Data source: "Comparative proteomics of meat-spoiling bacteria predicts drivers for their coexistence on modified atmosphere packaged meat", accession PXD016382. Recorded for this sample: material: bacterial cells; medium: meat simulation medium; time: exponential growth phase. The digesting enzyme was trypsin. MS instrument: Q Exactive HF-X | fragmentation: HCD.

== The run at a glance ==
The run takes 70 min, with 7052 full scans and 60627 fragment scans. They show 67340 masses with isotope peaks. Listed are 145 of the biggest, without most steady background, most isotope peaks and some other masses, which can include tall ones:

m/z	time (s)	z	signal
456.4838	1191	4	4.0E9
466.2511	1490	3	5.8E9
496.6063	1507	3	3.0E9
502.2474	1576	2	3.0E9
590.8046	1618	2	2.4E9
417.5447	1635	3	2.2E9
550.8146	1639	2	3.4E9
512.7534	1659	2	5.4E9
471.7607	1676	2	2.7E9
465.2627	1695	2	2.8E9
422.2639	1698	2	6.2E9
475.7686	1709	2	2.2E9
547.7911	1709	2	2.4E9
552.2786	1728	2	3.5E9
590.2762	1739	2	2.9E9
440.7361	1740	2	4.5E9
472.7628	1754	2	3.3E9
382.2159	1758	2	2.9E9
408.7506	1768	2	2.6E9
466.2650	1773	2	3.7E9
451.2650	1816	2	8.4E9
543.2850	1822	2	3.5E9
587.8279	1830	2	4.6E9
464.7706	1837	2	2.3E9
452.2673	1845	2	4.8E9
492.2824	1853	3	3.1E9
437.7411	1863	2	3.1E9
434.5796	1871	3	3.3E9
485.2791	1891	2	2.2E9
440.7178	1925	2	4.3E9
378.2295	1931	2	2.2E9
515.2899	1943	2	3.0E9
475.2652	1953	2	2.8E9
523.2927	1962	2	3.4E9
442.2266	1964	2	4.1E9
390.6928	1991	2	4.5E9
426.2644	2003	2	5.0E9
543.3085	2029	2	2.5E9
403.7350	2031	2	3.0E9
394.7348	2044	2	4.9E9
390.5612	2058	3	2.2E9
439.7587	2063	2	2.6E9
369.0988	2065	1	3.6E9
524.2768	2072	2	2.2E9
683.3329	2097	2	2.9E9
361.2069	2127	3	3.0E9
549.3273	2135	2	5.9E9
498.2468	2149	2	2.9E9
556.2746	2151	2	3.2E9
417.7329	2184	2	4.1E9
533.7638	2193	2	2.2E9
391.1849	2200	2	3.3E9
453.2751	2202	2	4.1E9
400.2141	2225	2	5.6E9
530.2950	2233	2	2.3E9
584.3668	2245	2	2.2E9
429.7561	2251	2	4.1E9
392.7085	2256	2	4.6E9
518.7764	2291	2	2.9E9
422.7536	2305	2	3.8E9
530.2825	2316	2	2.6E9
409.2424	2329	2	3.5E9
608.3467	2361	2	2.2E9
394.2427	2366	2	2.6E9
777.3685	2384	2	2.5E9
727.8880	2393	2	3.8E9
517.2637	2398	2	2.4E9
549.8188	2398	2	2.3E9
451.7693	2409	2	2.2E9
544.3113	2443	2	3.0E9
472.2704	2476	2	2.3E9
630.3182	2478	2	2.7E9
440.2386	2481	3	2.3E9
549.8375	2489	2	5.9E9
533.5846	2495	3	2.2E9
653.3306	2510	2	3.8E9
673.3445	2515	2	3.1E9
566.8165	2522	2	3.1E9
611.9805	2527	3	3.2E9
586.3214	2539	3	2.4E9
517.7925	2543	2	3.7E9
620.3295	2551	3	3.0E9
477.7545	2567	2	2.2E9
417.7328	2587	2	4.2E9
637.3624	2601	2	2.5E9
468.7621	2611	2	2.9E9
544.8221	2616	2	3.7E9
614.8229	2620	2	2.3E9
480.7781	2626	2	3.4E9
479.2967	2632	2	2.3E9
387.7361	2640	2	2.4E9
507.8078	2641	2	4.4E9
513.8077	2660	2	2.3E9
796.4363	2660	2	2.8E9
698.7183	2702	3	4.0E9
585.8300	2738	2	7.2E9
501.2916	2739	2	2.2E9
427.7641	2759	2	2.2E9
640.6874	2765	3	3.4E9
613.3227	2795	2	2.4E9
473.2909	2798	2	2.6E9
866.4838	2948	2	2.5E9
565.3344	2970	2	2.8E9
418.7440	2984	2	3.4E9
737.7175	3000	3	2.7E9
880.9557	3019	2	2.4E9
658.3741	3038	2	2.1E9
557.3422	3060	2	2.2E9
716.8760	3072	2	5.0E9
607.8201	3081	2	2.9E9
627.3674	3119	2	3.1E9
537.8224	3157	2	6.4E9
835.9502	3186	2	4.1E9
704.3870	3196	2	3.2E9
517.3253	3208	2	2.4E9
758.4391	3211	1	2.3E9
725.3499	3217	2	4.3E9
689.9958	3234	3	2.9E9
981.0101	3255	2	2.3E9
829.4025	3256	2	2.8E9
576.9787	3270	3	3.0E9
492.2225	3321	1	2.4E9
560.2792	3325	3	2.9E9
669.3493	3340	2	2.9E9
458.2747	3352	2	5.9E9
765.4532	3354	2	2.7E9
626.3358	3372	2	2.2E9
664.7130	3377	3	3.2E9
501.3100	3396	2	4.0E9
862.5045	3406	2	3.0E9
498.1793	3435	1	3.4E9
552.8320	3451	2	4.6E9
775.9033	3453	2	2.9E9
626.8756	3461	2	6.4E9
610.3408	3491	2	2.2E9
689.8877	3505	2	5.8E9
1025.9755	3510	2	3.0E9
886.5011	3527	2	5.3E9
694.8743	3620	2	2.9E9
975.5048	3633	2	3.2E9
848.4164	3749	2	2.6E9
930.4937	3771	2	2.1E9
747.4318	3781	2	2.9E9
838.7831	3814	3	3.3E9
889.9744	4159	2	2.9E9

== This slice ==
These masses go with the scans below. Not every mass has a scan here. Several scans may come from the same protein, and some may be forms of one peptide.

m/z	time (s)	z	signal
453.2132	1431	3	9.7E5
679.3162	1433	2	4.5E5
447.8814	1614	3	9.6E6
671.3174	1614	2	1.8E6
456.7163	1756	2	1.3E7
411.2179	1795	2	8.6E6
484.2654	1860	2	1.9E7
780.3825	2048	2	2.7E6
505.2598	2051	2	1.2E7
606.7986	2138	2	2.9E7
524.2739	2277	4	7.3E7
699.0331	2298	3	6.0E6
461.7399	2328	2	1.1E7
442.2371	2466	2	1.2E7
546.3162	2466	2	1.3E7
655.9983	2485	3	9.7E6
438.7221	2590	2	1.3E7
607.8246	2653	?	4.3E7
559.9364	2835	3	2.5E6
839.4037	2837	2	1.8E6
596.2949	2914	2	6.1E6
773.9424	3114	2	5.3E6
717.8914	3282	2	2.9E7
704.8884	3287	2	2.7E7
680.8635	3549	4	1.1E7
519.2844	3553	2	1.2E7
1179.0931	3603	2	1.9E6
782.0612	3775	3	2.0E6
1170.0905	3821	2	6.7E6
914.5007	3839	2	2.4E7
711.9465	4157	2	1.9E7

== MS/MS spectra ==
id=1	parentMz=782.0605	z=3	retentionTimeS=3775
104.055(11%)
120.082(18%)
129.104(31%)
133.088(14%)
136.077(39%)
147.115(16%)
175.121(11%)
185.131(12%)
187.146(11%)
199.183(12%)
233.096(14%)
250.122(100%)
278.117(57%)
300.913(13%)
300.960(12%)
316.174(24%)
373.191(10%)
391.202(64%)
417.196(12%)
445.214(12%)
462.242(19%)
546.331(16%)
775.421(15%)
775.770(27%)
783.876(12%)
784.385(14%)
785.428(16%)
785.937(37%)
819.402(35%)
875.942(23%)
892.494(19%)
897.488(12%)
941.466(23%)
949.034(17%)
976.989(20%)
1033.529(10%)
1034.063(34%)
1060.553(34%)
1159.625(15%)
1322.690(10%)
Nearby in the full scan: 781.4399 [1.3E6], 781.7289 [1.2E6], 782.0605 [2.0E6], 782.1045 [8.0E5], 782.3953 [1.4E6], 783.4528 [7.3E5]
Possible identities:
* NYLAMLAEDYVYDHVTANLK isolated at M+1 | 99%
Source protein: Type IA DNA topoisomerase (KII88_09275, A0AB35G2K4)
Peak identities: 104.055: immonium M | 129.104: y1-H2O | 136.077: immonium Y | 147.115: y1 | 185.131: internal-LA | 250.122: a2 | 278.117: b2 | 316.174: internal-LAM | 373.191: b3-H2O | 391.202: b3 | 445.214: b4-NH3 | 462.242: b4 | 546.331: y5 | 819.402: y14²⁺ | 875.942: y15²⁺ | 897.488: y8 | 941.466: y16²⁺ | 976.989: y17²⁺ | 1033.529: y18²⁺ | 1060.553: y9 | 1159.625: y10 | 1322.690: y11

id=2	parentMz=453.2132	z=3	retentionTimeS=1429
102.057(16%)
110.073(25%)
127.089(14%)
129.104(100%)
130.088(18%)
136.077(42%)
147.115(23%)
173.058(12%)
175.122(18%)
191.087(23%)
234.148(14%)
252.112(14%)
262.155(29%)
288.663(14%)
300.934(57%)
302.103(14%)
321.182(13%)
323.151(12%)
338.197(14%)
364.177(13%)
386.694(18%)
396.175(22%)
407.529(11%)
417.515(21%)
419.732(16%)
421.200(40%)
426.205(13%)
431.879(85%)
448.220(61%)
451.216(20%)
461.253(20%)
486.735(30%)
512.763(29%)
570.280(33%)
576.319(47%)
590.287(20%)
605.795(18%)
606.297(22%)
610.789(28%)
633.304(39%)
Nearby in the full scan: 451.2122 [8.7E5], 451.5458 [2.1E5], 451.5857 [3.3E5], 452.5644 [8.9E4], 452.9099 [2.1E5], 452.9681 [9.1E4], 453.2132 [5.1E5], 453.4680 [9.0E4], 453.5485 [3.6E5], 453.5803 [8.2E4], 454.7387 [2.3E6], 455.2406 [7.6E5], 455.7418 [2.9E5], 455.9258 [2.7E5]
Possible identities:
* M[Oxidation]ADGEYVKGESR | 99%
Source protein: Type IA DNA topoisomerase (KII88_09275, A0AB35G2K4)
Peak identities: 102.057: immonium E | 136.077: immonium Y | 175.122: y1 | 191.087: a2 | 262.155: y2 | 288.663: y5²⁺ | 302.103: internal-DGE | 338.197: y6²⁺ | 419.732: y7²⁺ | 431.879: precursor-CH4SO³⁺ | 448.220: y4 | 512.763: y9²⁺ | 570.280: y10²⁺ | 576.319: y5 | 605.795: y11²⁺ | 606.297: y11²⁺ 13C

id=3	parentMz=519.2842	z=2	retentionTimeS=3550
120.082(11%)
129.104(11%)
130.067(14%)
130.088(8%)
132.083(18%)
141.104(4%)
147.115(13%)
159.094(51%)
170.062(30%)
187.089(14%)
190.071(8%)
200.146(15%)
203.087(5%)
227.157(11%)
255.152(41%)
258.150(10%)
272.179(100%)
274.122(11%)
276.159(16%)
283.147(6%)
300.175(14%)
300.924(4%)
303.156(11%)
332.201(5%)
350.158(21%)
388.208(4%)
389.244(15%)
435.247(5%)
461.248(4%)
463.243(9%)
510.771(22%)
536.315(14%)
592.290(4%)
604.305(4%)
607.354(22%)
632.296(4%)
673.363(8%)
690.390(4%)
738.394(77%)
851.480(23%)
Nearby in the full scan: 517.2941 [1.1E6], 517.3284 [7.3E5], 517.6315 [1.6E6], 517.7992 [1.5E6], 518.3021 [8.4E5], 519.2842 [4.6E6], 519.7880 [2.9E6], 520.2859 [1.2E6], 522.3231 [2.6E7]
Possible identities:
* WIMAFLEK | 99%
Source protein: Type IA DNA topoisomerase (KII88_09275, A0AB35G2K4)
Peak identities: 120.082: immonium F | 129.104: y1-H2O | 130.088: y1-NH3 | 147.115: y1 | 159.094: immonium W | 203.087: internal-MA | 258.150: y2-H2O | 272.179: a2 | 276.159: y2 | 300.175: b2 | 332.201: internal-AFL | 350.158: internal-MAF | 389.244: y3 | 461.248: internal-AFLE | 463.243: internal-IMAF | 510.771: precursor-NH3²⁺ | 536.315: y4 | 607.354: y5 | 738.394: y6 | 851.480: y7

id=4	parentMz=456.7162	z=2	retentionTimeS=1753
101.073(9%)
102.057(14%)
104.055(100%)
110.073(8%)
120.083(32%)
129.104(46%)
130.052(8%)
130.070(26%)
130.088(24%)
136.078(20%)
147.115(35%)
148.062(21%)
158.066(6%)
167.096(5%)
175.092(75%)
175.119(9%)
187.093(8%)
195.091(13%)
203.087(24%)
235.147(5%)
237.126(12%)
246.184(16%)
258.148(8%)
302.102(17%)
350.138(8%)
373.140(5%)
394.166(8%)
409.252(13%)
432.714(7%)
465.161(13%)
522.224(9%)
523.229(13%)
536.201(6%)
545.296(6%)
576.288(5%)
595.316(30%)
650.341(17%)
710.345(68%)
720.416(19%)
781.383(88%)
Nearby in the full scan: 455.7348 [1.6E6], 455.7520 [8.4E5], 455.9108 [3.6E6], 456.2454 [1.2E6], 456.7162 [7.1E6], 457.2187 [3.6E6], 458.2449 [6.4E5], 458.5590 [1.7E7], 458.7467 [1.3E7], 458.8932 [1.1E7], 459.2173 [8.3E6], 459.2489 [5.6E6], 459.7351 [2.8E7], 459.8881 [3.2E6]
Possible identities:
* MADGEYVK | 99%
Source protein: Type IA DNA topoisomerase (KII88_09275, A0AB35G2K4)
Peak identities: 102.057: immonium E | 104.055: immonium M | 129.104: y1-H2O | 130.088: y1-NH3 | 136.078: immonium Y | 147.115: y1 | 175.092: a2 | 203.087: b2 | 246.184: y2 | 302.102: internal-DGE | 350.138: internal-GEY | 373.140: internal-ADGE | 409.252: y3 | 595.316: y5 | 710.345: y6 | 781.383: y7

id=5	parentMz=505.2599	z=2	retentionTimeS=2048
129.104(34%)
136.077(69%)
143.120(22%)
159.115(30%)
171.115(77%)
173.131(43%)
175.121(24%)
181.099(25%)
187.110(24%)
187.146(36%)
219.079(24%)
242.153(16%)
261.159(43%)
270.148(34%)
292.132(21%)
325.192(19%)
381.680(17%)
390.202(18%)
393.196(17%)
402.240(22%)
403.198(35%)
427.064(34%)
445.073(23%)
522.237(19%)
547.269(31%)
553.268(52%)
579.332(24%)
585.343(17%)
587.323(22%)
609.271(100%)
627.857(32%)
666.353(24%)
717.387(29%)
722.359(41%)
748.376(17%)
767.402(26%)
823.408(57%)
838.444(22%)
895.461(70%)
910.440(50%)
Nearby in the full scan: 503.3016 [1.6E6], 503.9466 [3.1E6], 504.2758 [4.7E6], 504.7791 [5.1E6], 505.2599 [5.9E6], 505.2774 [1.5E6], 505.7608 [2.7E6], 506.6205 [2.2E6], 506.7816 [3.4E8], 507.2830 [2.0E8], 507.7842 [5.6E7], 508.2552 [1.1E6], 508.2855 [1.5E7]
Possible identities:
* VSTLSEMSR | 99%
Source protein: Type IA DNA topoisomerase (KII88_09275, A0AB35G2K4)
Peak identities: 159.115: a2 | 175.121: y1 | 187.110: b2 | 270.148: b3-H2O | 393.196: y3 | 403.198: y7-H2O²⁺ | 522.237: y4 | 609.271: y5 | 722.359: y6 | 823.408: y7 | 910.440: y8

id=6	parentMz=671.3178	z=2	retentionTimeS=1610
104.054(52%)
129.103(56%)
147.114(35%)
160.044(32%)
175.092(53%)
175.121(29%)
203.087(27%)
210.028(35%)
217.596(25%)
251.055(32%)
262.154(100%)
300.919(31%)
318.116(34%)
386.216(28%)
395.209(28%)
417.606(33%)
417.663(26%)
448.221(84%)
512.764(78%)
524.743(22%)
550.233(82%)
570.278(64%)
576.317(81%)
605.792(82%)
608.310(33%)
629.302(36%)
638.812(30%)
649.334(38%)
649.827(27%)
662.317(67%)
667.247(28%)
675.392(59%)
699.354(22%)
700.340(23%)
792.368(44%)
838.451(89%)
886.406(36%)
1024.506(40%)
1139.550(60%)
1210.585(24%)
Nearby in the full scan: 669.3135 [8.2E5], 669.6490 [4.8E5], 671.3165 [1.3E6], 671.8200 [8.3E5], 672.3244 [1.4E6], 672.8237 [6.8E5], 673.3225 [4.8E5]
Compared with scan 2, this peptide measures about 16.00 Da lighter. Shared peaks include scan 2's y1, y2, y4, y5, y9²⁺, y10²⁺ and y11²⁺.
Possible identities:
* MADGEYVKGESR | 99%
Source protein: Type IA DNA topoisomerase (KII88_09275, A0AB35G2K4)
Peak identities: 104.054: immonium M | 175.092: a2 | 175.121: y1 | 203.087: b2 | 262.154: y2 | 318.116: b3 | 448.221: y4 | 512.764: y9²⁺ | 570.278: y10²⁺ | 576.317: y5 | 605.792: y11²⁺ | 662.317: precursor-H2O²⁺ | 667.247: b6 | 675.392: y6 | 838.451: y7 | 1139.550: y10 | 1210.585: y11

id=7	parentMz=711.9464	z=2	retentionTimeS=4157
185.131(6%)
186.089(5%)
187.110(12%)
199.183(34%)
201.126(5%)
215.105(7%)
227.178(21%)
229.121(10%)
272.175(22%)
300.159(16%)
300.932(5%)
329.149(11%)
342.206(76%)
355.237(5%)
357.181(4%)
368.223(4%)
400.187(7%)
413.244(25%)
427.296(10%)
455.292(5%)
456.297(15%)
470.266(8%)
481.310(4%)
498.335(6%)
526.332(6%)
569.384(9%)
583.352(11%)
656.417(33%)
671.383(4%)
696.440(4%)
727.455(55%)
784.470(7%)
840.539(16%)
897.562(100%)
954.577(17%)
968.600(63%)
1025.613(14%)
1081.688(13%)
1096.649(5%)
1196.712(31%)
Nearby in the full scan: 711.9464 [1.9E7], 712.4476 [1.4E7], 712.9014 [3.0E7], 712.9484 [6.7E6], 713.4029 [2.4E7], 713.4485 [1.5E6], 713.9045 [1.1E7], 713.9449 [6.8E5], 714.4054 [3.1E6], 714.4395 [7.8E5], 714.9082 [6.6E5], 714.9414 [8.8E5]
Possible identities:
* LLDLAGLASILAPR | 99%
Source protein: Type IA DNA topoisomerase (KII88_09275, A0AB35G2K4)
Peak identities: 185.131: internal-LA | 199.183: a2 | 201.126: internal-SI | 227.178: b2 | 229.121: internal-LD | 272.175: y2 | 300.159: internal-DLA | 342.206: b3 | 355.237: internal-LAGL | 357.181: internal-DLAG | 413.244: internal-LDLA | 427.296: a4 | 455.292: b4 | 456.297: y4 | 498.335: a5 | 526.332: b5 | 569.384: y5 | 583.352: b6 | 656.417: y6 | 696.440: b7 | 727.455: y7 | 840.539: y8 | 897.562: y9 | 968.600: y10 | 1081.688: y11 | 1196.712: y12
Apparently also in the isolation window: DVNAAGILTYLFK [z=2] - 215.105: b2 | 329.149: b3 | 400.187: b4 | 671.383: y5 | 784.470: y6 | 954.577: y8 | 1025.613: y9 | 1096.649: y10

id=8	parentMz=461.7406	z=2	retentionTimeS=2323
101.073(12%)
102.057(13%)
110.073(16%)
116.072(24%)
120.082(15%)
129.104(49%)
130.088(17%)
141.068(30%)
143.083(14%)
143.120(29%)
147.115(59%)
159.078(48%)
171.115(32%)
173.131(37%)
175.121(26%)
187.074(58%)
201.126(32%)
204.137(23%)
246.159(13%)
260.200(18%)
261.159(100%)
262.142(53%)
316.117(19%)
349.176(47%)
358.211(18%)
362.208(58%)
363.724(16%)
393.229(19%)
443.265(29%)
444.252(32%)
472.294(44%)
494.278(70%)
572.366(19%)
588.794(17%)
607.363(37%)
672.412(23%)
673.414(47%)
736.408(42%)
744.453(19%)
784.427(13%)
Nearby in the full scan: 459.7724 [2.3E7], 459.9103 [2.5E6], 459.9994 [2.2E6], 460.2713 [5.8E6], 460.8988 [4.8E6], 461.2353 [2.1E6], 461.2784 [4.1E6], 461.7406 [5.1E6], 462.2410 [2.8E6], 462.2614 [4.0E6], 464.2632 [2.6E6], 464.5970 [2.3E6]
Possible identities:
* GEEITFAR | 99%
Source protein: Type IA DNA topoisomerase (KII88_09275, A0AB35G2K4)
Peak identities: 102.057: immonium E | 120.082: immonium F | 159.078: a2 | 175.121: y1 | 187.074: b2 | 246.159: y2 | 316.117: b3 | 393.229: y3 | 494.278: y4 | 607.363: y5 | 736.408: y6

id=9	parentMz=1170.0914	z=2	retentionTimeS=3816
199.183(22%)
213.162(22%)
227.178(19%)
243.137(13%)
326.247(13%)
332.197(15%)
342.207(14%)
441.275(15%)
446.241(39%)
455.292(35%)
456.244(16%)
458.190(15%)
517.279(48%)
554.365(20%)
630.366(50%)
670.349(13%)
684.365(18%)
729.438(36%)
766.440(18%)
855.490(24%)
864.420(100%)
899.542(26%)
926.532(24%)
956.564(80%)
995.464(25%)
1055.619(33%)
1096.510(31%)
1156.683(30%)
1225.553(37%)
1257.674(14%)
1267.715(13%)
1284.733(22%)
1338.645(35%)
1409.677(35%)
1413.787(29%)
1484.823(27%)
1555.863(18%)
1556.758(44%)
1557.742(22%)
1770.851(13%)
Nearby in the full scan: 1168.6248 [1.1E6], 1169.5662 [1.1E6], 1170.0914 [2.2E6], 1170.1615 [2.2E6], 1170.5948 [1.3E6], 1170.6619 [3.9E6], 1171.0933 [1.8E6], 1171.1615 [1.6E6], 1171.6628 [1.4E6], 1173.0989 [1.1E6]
Possible identities:
* LIADGVDVFALETMPNFEETK | 99%
Source protein: Homocysteine S-methyltransferase (mmuM, A0AB35FZ49)
Peak identities: 199.183: a2 | 227.178: b2 | 684.365: b7 | 864.420: y7 | 995.464: y8 | 1096.510: y9 | 1225.553: y10 | 1338.645: y11 | 1409.677: y12 | 1556.758: y13 | 1770.851: y15
Apparently also in the isolation window: VIIEVTEAAEQTVGGIVLANNAK [z=2] - 213.162: b2 | 326.247: b3 | 332.197: y3 | 446.241: y4 | 455.292: b4 | 517.279: y5 | 554.365: b5 | 630.366: y6 | 729.438: y7 | 855.490: b8 | 899.542: y9 | 926.532: b9 | 956.564: y10 | 1156.683: y12 | 1413.787: y14 | 1484.823: y15 | 1555.863: y16

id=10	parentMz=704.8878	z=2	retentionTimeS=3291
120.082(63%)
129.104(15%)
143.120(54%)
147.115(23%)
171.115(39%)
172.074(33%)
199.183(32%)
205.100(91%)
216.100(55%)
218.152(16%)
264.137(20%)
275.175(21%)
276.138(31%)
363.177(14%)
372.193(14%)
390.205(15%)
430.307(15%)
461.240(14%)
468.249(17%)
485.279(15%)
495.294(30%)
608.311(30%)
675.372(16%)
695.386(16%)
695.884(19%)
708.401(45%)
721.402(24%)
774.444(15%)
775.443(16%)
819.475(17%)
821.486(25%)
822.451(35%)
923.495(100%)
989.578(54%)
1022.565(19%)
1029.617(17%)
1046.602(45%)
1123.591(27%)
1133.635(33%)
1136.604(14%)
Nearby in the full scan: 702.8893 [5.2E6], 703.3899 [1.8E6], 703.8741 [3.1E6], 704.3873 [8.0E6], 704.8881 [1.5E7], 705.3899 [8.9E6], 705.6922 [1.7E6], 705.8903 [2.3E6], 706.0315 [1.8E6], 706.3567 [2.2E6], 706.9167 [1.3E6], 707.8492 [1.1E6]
Possible identities:
* FGASGPAIYDVLAK | 99%
Source protein: Type IA DNA topoisomerase (KII88_09275, A0AB35G2K4)
Peak identities: 120.082: immonium F | 129.104: y1-H2O | 147.115: y1 | 205.100: b2 | 216.100: internal-GAS | 218.152: y2 | 276.138: b3 | 430.307: y4 | 495.294: y9²⁺ | 695.884: precursor-H2O²⁺ | 708.401: y6 | 821.486: y7 | 989.578: y9 | 1046.602: y10 | 1133.635: y11
Apparently also in the isolation window: GITNVTTIFADGAK [z=2] - 171.115: b2 | 275.175: y3 | 390.205: y4 | 461.240: y5 | 485.279: b5 | 608.311: y6 | 822.451: y8 | 923.495: y9 | 1022.565: y10 | 1136.604: y11

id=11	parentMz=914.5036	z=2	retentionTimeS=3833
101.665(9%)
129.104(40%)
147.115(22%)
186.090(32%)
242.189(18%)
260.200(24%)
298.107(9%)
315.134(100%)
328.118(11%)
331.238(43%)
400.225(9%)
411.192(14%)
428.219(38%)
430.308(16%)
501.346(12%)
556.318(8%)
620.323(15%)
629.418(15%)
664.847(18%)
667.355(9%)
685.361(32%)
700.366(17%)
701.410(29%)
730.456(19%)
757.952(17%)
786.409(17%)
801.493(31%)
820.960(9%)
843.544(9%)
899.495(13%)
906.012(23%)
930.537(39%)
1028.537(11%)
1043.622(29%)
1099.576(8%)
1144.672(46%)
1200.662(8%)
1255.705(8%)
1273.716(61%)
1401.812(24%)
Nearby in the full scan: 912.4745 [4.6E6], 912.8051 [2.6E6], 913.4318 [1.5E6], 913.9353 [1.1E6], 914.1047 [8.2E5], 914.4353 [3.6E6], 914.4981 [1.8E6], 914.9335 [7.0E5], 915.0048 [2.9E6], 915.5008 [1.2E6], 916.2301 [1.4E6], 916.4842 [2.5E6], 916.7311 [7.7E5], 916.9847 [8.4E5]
Possible identities:
* LGQEINDSSGPIWVAIK isolated at M+1 | 85%
Peak identities: 129.104: y1-H2O | 147.115: y1 | 242.189: y2-H2O | 260.200: y2 | 331.238: y3 | 400.225: a4 | 411.192: b4-NH3 | 428.219: b4 | 430.308: y4

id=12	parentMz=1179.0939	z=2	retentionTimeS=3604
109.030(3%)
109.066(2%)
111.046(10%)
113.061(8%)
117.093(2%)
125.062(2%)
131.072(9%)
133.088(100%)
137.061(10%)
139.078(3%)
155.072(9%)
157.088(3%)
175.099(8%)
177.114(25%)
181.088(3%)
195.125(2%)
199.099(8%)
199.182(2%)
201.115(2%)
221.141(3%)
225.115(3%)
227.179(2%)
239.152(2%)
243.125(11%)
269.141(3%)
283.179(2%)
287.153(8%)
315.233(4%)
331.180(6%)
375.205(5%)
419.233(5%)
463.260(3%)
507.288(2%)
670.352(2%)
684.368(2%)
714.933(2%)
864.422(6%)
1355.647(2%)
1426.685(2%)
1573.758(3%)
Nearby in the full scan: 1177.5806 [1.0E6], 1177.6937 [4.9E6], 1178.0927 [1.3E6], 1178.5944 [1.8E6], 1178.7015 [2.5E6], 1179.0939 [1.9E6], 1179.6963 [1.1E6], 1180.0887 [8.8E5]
Possible identities:
* LIADGVDVFALETM[Oxidation]PNFEETK isolated at M+2 | 45%
Source protein: Homocysteine S-methyltransferase (mmuM, A0AB35FZ49), if the peptide is right
Peak identities: 199.182: a2 | 227.179: b2 | 684.368: b7 | 864.422: y7

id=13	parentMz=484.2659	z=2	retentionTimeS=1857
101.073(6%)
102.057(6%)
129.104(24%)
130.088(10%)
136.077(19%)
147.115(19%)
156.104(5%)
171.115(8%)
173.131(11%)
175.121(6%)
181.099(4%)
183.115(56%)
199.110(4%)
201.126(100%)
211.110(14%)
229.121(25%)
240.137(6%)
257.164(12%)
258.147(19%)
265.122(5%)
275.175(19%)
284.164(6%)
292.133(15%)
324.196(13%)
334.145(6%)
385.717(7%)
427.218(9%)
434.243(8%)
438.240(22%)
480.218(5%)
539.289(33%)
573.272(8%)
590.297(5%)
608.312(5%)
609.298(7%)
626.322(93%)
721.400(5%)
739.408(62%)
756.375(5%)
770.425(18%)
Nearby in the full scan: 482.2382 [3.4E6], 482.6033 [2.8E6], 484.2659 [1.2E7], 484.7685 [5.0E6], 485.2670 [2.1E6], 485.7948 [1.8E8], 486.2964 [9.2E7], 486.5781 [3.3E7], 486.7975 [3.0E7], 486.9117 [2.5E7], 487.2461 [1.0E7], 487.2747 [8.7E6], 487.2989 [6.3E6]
Possible identities:
* EVLSTYQK | 99%
Source protein: Type IA DNA topoisomerase (KII88_09275, A0AB35G2K4)
Peak identities: 101.073: immonium Q | 102.057: a1 | 129.104: y1-H2O | 130.088: y1-NH3 | 136.077: immonium Y | 147.115: y1 | 201.126: a2 | 211.110: b2-H2O | 229.121: b2 | 257.164: y2-H2O | 258.147: y2-NH3 | 265.122: internal-TY | 275.175: y2 | 292.133: internal-YQ | 324.196: b3-H2O | 438.240: y3 | 480.218: internal-STYQ | 539.289: y4 | 608.312: y5-H2O | 609.298: y5-NH3 | 626.322: y5 | 721.400: y6-H2O | 739.408: y6

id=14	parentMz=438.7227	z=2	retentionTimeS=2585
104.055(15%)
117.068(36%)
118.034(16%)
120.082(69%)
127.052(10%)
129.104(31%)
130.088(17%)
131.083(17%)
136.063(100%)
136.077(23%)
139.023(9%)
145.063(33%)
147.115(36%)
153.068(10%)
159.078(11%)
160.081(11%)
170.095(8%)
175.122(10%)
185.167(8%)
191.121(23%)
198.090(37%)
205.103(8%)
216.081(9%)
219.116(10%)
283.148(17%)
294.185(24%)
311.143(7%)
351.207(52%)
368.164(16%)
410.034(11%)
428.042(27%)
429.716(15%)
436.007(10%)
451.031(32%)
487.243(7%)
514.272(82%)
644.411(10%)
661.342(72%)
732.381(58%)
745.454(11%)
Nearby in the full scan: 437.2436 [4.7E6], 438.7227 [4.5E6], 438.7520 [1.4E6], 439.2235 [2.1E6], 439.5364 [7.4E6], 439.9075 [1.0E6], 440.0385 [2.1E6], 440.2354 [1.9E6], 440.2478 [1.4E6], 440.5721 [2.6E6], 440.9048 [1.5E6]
Possible identities:
* GSAFYGFK | 99%
Source protein: Type IA DNA topoisomerase (KII88_09275, A0AB35G2K4)
Peak identities: 117.068: a2 | 120.082: immonium F | 127.052: b2-H2O | 129.104: y1-H2O | 130.088: y1-NH3 | 131.083: internal-SA-CO | 136.077: immonium Y | 145.063: b2 | 147.115: y1 | 159.078: internal-SA | 191.121: internal-AF-CO | 198.090: b3-H2O | 219.116: internal-AF | 283.148: internal-FY-CO | 294.185: y2 | 311.143: internal-FY | 351.207: y3 | 368.164: internal-FYG | 429.716: precursor-H2O²⁺ | 514.272: y4 | 661.342: y5 | 732.381: y6

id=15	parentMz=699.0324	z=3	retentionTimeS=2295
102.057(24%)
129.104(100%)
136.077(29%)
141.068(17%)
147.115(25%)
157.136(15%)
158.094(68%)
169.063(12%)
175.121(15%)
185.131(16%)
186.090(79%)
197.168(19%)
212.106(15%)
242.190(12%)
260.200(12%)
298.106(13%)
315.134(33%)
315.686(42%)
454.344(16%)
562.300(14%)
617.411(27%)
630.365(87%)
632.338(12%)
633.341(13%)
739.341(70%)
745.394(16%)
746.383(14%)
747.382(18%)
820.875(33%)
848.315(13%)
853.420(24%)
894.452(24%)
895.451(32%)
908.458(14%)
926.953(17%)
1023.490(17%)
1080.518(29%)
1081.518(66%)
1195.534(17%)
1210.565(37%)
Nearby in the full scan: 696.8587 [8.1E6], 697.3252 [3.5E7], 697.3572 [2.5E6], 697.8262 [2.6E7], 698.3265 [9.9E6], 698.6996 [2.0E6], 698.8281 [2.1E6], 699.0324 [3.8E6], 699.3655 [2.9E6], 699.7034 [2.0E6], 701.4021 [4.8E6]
Possible identities:
* KIIVYPNAGDDYDPETKR isolated at M+1 | 99%
Source protein: Homocysteine S-methyltransferase (mmuM, A0AB35FZ49)
Peak identities: 102.057: immonium E | 136.077: immonium Y | 158.094: y1-NH3 | 175.121: y1 | 186.090: internal-NA | 212.106: internal-PN | 242.190: b2 | 315.686: y5²⁺ | 454.344: b4 | 617.411: b5 | 630.365: y5 | 739.341: y13²⁺ | 745.394: y6 | 820.875: y14²⁺ | 908.458: y7 | 926.953: y16²⁺ | 1023.490: y8 | 1195.534: y10

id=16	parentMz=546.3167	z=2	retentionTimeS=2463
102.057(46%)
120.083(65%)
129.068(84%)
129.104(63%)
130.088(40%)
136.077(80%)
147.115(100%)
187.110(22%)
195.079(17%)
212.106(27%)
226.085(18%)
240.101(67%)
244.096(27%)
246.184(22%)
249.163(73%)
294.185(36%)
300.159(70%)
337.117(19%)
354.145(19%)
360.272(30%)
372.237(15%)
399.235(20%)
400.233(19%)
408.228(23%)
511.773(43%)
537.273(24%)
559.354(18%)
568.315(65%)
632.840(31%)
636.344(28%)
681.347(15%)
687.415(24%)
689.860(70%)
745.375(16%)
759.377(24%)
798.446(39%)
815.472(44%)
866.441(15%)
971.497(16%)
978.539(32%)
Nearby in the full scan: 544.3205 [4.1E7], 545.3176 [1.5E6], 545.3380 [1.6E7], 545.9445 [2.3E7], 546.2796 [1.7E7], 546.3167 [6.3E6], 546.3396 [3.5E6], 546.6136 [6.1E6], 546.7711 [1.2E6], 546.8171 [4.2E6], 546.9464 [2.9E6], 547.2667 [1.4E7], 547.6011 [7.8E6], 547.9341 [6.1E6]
Possible identities:
* IYQQLDAIK | 99%
Source protein: Type IA DNA topoisomerase (KII88_09275, A0AB35G2K4)
Peak identities: 129.104: y1-H2O | 130.088: y1-NH3 | 136.077: immonium Y | 147.115: y1 | 249.163: a2 | 300.159: internal-LDA | 399.235: y7-H2O²⁺ | 559.354: y5 | 687.415: y6 | 798.446: y7-NH3 | 815.472: y7 | 978.539: y8

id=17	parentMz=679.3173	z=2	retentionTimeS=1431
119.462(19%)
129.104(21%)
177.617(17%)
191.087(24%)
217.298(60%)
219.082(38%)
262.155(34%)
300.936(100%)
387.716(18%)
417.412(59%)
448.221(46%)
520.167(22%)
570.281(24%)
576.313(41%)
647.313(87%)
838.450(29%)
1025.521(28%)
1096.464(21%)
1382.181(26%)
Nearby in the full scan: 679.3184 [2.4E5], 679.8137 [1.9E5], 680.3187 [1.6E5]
Same neutral mass as scan 2, at another charge and at about the same time. Shared peaks include that scan's y2, y4, y5 and y10²⁺.
Possible identities:
* M[Oxidation]ADGEYVKGESR | 90%
Source protein: Type IA DNA topoisomerase (KII88_09275, A0AB35G2K4)
Peak identities: 191.087: a2 | 219.082: b2 | 262.155: y2 | 448.221: y4 | 520.167: b5 | 570.281: y10²⁺ | 576.313: y5 | 647.313: precursor-CH4SO²⁺ | 838.450: y7 | 1096.464: b10

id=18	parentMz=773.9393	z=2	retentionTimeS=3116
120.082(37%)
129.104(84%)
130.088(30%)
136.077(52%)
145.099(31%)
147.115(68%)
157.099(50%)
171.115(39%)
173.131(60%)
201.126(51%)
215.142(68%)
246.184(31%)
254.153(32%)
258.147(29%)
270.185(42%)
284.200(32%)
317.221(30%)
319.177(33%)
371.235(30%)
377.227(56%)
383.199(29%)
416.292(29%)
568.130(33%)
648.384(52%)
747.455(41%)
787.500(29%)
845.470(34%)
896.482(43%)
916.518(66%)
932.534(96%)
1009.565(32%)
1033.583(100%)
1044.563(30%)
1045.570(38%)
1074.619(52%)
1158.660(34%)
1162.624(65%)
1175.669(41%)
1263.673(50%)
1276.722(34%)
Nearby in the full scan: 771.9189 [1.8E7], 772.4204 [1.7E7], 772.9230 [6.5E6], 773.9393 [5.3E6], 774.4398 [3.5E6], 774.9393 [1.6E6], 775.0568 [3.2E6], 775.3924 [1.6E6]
Possible identities:
* LGLTETGQVSAIMVK | 99%
Source protein: Type IA DNA topoisomerase (KII88_09275, A0AB35G2K4)
Peak identities: 129.104: y1-H2O | 130.088: y1-NH3 | 147.115: y1 | 171.115: b2 | 246.184: y2 | 258.147: internal-VSA | 284.200: b3 | 371.235: internal-VSAI | 377.227: y3 | 648.384: y6 | 747.455: y7 | 932.534: y9 | 1033.583: y10 | 1162.624: y11 | 1263.673: y12

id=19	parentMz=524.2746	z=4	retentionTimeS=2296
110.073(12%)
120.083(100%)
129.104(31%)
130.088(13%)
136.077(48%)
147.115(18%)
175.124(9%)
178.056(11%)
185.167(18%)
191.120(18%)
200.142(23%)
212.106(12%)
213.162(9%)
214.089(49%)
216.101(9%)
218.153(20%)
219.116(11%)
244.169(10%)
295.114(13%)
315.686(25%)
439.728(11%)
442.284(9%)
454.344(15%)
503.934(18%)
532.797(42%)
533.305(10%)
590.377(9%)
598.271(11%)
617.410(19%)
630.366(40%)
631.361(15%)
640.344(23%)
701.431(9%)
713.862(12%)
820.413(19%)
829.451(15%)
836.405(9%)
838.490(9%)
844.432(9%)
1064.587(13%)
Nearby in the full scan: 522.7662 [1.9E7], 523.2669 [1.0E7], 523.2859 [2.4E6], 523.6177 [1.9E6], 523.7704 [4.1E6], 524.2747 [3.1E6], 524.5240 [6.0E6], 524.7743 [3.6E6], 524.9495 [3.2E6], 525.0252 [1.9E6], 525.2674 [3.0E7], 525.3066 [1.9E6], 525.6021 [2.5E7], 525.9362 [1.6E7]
Possible identities:
* KIIVYPNAGDDYDPETKR | 90%
Source protein: Homocysteine S-methyltransferase (mmuM, A0AB35FZ49)
Peak identities: 136.077: immonium Y | 175.124: y1 | 315.686: y5²⁺ | 454.344: b4 | 533.305: y4 | 598.271: y10²⁺ | 617.410: b5 | 630.366: y5

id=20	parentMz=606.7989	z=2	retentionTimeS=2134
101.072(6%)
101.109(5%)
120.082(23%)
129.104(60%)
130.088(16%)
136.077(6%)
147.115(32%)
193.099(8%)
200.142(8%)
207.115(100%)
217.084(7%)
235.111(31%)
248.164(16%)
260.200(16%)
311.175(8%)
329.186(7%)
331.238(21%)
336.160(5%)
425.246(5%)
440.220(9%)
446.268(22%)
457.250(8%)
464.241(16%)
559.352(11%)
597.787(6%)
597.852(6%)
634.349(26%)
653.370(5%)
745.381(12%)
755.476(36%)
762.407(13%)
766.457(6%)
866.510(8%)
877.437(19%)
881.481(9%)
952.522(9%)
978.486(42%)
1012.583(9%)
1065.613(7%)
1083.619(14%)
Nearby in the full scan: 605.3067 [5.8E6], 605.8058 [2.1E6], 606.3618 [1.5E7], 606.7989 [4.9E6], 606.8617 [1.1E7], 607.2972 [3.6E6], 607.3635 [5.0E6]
Possible identities:
* SFTDQGLSETK | 99%
Source protein: Homocysteine S-methyltransferase (mmuM, A0AB35FZ49)
Peak identities: 101.072: immonium Q | 101.109: immonium K | 120.082: immonium F | 129.104: y1-H2O | 130.088: y1-NH3 | 147.115: y1 | 207.115: a2 | 217.084: internal-TD | 235.111: b2 | 248.164: y2 | 336.160: b3 | 464.241: y4 | 634.349: y6 | 745.381: y7-NH3 | 762.407: y7 | 877.437: y8 | 978.486: y9

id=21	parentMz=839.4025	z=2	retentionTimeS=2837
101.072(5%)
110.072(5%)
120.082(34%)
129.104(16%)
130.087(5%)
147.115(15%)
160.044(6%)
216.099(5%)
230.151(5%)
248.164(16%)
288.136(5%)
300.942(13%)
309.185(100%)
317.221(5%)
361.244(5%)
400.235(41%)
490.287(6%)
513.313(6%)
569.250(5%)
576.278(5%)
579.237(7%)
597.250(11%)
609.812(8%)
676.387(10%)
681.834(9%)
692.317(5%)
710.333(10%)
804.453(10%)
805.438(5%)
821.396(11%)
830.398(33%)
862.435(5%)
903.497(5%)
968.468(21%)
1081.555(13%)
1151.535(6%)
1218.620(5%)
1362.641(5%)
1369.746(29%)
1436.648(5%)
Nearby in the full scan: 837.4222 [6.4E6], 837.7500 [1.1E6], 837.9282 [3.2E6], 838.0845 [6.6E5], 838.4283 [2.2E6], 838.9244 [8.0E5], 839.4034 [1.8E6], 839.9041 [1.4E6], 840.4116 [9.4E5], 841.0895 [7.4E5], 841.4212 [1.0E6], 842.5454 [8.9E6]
Possible identities:
* EWSGHIFTDDELTK | 99%
Source protein: Type IA DNA topoisomerase (KII88_09275, A0AB35G2K4)
Peak identities: 110.072: immonium H | 120.082: immonium F | 129.104: y1-H2O | 130.087: y1-NH3 | 147.115: y1 | 230.151: y2-H2O | 248.164: y2 | 288.136: a2 | 361.244: y3 | 490.287: y4 | 569.250: a5 | 579.237: b5-H2O | 597.250: b5 | 609.812: y10²⁺ | 681.834: y12²⁺ | 692.317: b6-H2O | 710.333: b6 | 821.396: y7 | 830.398: precursor-H2O²⁺ | 968.468: y8 | 1081.555: y9 | 1218.620: y10

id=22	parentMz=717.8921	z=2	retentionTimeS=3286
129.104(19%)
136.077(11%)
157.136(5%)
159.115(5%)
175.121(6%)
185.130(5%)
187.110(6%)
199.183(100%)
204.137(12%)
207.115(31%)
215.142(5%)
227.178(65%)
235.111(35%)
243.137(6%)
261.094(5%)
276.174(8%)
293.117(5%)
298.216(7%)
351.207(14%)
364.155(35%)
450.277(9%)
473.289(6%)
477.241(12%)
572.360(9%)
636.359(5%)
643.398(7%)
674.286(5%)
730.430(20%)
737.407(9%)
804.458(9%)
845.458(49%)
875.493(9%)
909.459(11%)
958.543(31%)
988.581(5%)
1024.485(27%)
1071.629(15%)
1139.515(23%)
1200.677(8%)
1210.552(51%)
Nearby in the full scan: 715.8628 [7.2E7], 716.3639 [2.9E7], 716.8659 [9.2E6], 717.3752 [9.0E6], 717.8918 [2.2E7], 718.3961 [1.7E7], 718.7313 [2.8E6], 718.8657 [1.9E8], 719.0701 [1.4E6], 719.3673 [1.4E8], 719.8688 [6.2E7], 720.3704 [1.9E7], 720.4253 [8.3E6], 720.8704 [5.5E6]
Possible identities:
* AYELIDSAVNLAR | 99%
Source protein: Homocysteine S-methyltransferase (mmuM, A0AB35FZ49)
Peak identities: 136.077: immonium Y | 175.121: y1 | 207.115: a2 | 235.111: b2 | 364.155: b3 | 473.289: y4 | 477.241: b4 | 572.360: y5 | 643.398: y6 | 730.430: y7 | 845.458: y8 | 958.543: y9 | 1071.629: y10 | 1200.677: y11

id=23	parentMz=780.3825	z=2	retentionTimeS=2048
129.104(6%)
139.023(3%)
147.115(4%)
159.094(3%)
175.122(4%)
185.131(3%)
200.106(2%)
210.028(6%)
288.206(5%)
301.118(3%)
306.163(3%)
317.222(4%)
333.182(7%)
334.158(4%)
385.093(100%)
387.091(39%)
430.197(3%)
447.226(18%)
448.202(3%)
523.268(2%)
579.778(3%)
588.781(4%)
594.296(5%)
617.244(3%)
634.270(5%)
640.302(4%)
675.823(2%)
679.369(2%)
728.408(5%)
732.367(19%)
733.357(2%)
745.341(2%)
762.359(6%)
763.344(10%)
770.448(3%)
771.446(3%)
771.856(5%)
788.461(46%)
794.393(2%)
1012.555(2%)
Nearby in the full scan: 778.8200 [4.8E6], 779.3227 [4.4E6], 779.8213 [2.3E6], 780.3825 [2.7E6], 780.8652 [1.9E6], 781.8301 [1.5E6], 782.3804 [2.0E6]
Possible identities: unidentified

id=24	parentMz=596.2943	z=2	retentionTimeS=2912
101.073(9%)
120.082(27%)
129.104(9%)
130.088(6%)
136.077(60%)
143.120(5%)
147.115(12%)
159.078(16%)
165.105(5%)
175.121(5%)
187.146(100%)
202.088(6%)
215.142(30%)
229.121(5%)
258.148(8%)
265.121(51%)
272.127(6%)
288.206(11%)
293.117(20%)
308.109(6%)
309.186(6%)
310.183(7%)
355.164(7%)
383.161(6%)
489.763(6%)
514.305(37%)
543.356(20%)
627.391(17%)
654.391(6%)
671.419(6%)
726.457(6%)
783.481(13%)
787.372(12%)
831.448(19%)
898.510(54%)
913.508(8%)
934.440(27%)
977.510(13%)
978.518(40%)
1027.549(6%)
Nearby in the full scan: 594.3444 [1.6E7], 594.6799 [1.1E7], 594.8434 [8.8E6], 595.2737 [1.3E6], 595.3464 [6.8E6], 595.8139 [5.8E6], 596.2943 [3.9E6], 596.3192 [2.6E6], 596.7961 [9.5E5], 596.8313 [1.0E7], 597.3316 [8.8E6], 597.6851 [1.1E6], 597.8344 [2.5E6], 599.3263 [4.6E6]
Possible identities:
* TGVFNDFTYK | 90%
Source protein: Type IA DNA topoisomerase (KII88_09275, A0AB35G2K4)
Peak identities: 120.082: immonium F | 129.104: y1-H2O | 130.088: y1-NH3 | 136.077: immonium Y | 147.115: y1 | 159.078: b2 | 258.148: b3 | 310.183: y2 | 787.372: y6 | 934.440: y7

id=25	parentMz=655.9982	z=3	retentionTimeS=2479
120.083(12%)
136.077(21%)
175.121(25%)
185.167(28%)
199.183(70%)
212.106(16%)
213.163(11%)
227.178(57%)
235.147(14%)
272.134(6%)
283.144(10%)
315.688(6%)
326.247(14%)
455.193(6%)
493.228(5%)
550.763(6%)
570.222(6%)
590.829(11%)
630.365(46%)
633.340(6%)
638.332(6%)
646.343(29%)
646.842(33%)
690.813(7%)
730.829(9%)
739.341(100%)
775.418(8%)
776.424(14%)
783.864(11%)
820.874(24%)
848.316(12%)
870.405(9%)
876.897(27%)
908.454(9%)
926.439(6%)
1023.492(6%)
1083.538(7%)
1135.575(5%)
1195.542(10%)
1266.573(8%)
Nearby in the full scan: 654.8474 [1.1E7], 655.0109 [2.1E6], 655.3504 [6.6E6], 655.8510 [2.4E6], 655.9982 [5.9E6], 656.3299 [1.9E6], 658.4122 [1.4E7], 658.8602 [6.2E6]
Against scan 19, this peptide measures about 128.10 Da lighter. Shared peaks include that scan's y1, y5 and y5²⁺. Moved by the same mass: that scan's b4 to 326.247 (b3 here).
Possible identities:
* IIVYPNAGDDYDPETKR | 99%
Source protein: Homocysteine S-methyltransferase (mmuM, A0AB35FZ49)
Peak identities: 136.077: immonium Y | 175.121: y1 | 185.167: internal-IV-CO | 199.183: a2 | 212.106: internal-PN | 213.163: internal-IV | 227.178: b2 | 283.144: internal-PNA | 315.688: y5²⁺ | 326.247: b3 | 455.193: internal-PNAGD | 570.222: internal-PNAGDD | 630.365: y5 | 690.813: y12²⁺ | 730.829: y13-NH3²⁺ | 739.341: y13²⁺ | 820.874: y14²⁺ | 870.405: y15²⁺ | 908.454: y7 | 1023.492: y8 | 1195.542: y10 | 1266.573: y11

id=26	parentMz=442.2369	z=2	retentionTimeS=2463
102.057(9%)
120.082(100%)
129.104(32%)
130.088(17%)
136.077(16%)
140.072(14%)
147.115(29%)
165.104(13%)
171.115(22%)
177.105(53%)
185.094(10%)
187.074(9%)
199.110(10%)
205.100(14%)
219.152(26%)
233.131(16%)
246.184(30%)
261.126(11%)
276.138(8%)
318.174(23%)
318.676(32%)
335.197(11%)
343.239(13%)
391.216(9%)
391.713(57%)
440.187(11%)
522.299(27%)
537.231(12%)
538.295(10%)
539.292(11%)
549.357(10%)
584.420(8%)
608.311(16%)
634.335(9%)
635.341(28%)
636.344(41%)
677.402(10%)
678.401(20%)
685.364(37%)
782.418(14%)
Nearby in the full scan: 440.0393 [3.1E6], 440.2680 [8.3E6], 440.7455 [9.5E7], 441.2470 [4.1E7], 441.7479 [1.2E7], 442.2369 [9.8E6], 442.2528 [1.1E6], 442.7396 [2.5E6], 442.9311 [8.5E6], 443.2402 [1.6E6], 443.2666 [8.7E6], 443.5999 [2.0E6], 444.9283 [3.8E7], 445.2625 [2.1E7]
Possible identities:
* TPYFEVK | 99%
Source protein: Type IA DNA topoisomerase (KII88_09275, A0AB35G2K4)
Peak identities: 102.057: immonium E | 120.082: immonium F | 129.104: y1-H2O | 130.088: y1-NH3 | 136.077: immonium Y | 147.115: y1 | 171.115: a2 | 199.110: b2 | 233.131: internal-PY-CO | 246.184: y2 | 261.126: internal-PY | 391.713: y6²⁺ | 440.187: internal-YFE | 522.299: y4 | 685.364: y5 | 782.418: y6

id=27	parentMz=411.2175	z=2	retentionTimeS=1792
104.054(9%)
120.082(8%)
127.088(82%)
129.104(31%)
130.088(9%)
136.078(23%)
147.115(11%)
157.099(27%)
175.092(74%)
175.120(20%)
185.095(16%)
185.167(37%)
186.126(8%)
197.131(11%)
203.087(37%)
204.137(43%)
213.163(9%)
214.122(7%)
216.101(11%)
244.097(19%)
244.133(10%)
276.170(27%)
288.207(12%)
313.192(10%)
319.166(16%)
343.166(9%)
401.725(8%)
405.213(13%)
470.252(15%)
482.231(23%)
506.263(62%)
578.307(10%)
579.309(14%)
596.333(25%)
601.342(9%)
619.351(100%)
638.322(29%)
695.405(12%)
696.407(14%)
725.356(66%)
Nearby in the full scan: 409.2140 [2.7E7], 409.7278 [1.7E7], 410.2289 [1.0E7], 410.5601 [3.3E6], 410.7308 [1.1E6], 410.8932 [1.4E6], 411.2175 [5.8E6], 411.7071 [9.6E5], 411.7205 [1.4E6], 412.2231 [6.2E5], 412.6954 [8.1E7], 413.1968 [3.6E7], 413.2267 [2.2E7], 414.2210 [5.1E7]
Possible identities:
* AMLTETR | 99%
Source protein: Type IA DNA topoisomerase (KII88_09275, A0AB35G2K4)
Peak identities: 104.054: immonium M | 175.092: a2 | 175.120: y1 | 203.087: b2 | 276.170: y2 | 405.213: y3 | 506.263: y4 | 601.342: y5-H2O | 619.351: y5

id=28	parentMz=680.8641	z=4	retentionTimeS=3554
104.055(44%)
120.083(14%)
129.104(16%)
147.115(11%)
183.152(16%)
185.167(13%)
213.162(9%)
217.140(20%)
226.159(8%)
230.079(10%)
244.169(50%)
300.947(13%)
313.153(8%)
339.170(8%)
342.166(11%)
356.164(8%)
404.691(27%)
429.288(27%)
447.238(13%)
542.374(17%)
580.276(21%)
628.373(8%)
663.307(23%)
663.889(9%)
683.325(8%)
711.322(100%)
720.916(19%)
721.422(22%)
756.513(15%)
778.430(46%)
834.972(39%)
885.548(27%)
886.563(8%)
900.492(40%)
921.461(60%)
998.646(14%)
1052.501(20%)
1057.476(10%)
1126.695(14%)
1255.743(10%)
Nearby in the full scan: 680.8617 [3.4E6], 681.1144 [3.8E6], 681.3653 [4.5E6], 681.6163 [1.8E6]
Possible identities:
* VVEHDMPIMLDNAEQLETLLGKPK | 99%
Source protein: Type IA DNA topoisomerase (KII88_09275, A0AB35G2K4)
Peak identities: 104.055: immonium M | 129.104: y1-H2O | 147.115: y1 | 226.159: y2-H2O | 230.079: internal-DN | 244.169: y2 | 356.164: b6²⁺ | 404.691: b7²⁺ | 429.288: y4 | 447.238: b4-H2O | 542.374: y5 | 580.276: b5 | 628.373: y11²⁺ | 663.889: y12²⁺ | 683.325: a6 | 711.322: b6 | 720.916: y13²⁺ | 721.422: y13²⁺ 13C | 756.513: y7 | 778.430: y14²⁺ | 834.972: y15²⁺ | 885.548: y8 | 900.492: y16²⁺ | 921.461: b8 | 998.646: y9 | 1052.501: b9 | 1126.695: y10 | 1255.743: y11

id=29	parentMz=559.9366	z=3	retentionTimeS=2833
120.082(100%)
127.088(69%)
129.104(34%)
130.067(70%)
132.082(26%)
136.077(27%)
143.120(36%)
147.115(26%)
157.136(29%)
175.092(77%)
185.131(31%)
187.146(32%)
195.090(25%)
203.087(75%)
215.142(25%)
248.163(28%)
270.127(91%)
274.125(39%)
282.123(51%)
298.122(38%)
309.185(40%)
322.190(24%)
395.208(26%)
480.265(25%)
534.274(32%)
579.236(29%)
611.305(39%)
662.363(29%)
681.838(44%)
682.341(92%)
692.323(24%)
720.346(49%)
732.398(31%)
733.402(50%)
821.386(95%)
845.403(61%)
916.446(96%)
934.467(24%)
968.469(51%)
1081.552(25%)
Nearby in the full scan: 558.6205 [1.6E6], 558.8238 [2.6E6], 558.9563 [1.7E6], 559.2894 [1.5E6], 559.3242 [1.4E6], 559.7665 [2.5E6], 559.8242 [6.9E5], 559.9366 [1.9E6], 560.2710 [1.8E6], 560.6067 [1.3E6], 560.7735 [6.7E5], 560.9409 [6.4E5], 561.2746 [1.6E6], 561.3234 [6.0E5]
The same neutral mass as scan 21, in a different charge state and at about the same time. The peaks in common include that scan's y1, y2, y8, y9 and y12²⁺.
Possible identities:
* EWSGHIFTDDELTK | 99%
Source protein: Type IA DNA topoisomerase (KII88_09275, A0AB35G2K4)
Peak identities: 120.082: immonium F | 129.104: y1-H2O | 147.115: y1 | 248.163: y2 | 282.123: internal-SGH | 298.122: b2-H2O | 395.208: internal-SGHI | 579.236: b5-H2O | 681.838: y12²⁺ | 692.323: b6-H2O | 720.346: y6 | 968.469: y8 | 1081.552: y9
Apparently also in the isolation window: AMAYAMFASR [z=2] - 203.087: b2 | 274.125: b3 | 480.265: y4 | 611.305: y5 | 682.341: y6 | 845.403: y7 | 916.446: y8

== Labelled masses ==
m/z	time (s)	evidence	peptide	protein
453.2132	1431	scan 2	M[Oxidation]ADGEYVKGESR	Type IA DNA topoisomerase (A0AB35G2K4)
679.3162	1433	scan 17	M[Oxidation]ADGEYVKGESR	Type IA DNA topoisomerase (A0AB35G2K4)
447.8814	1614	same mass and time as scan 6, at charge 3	MADGEYVKGESR	Type IA DNA topoisomerase (A0AB35G2K4)
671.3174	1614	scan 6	MADGEYVKGESR	Type IA DNA topoisomerase (A0AB35G2K4)
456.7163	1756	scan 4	MADGEYVK	Type IA DNA topoisomerase (A0AB35G2K4)
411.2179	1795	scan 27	AMLTETR	Type IA DNA topoisomerase (A0AB35G2K4)
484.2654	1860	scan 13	EVLSTYQK	Type IA DNA topoisomerase (A0AB35G2K4)
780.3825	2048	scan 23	no label	-
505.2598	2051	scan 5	VSTLSEMSR	Type IA DNA topoisomerase (A0AB35G2K4)
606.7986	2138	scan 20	SFTDQGLSETK	mmuM
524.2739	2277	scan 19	KIIVYPNAGDDYDPETKR	mmuM
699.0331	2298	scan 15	KIIVYPNAGDDYDPETKR isolated at M+1	mmuM
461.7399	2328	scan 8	GEEITFAR	Type IA DNA topoisomerase (A0AB35G2K4)
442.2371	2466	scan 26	TPYFEVK	Type IA DNA topoisomerase (A0AB35G2K4)
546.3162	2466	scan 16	IYQQLDAIK	Type IA DNA topoisomerase (A0AB35G2K4)
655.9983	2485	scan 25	IIVYPNAGDDYDPETKR	mmuM
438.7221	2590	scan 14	GSAFYGFK	Type IA DNA topoisomerase (A0AB35G2K4)
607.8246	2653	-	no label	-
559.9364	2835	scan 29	EWSGHIFTDDELTK	Type IA DNA topoisomerase (A0AB35G2K4)
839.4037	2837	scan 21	EWSGHIFTDDELTK	Type IA DNA topoisomerase (A0AB35G2K4)
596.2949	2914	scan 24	TGVFNDFTYK	Type IA DNA topoisomerase (A0AB35G2K4)
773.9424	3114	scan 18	LGLTETGQVSAIMVK	Type IA DNA topoisomerase (A0AB35G2K4)
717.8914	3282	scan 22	AYELIDSAVNLAR	mmuM
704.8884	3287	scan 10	FGASGPAIYDVLAK	Type IA DNA topoisomerase (A0AB35G2K4)
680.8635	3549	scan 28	VVEHDMPIMLDNAEQLETLLGKPK	Type IA DNA topoisomerase (A0AB35G2K4)
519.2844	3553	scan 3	WIMAFLEK	Type IA DNA topoisomerase (A0AB35G2K4)
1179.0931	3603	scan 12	LIADGVDVFALETM[Oxidation]PNFEETK isolated at M+2 (only a guess)	mmuM, if the peptide is right
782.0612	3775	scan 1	NYLAMLAEDYVYDHVTANLK isolated at M+1	Type IA DNA topoisomerase (A0AB35G2K4)
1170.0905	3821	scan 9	LIADGVDVFALETMPNFEETK	mmuM
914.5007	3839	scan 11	LGQEINDSSGPIWVAIK isolated at M+1	-
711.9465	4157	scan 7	LLDLAGLASILAPR	Type IA DNA topoisomerase (A0AB35G2K4)

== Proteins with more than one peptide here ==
- Scans 1, 2, 3, 4, 5, 6, 7, 8, 10, 13, 14, 16, 17, 18, 21, 24, 26, 27, 28 and 29: 17 peptides of Type IA DNA topoisomerase (KII88_09275, A0AB35G2K4). These scans cover residues 25-34, 169-180, 220-228, 233-239, 295-308, 314-321, 399-432, 497-504, 514-522, 526-532, 535-549, 586-609, 626-647 and 679-686 of its 693 residues.
- Scans 9, 15, 19, 20, 22 and 25: 5 peptides of Homocysteine S-methyltransferase (mmuM, A0AB35FZ49). These scans cover residues 73-96, 148-168 and 241-258 of its 309 residues. Scan 12 may belong here too.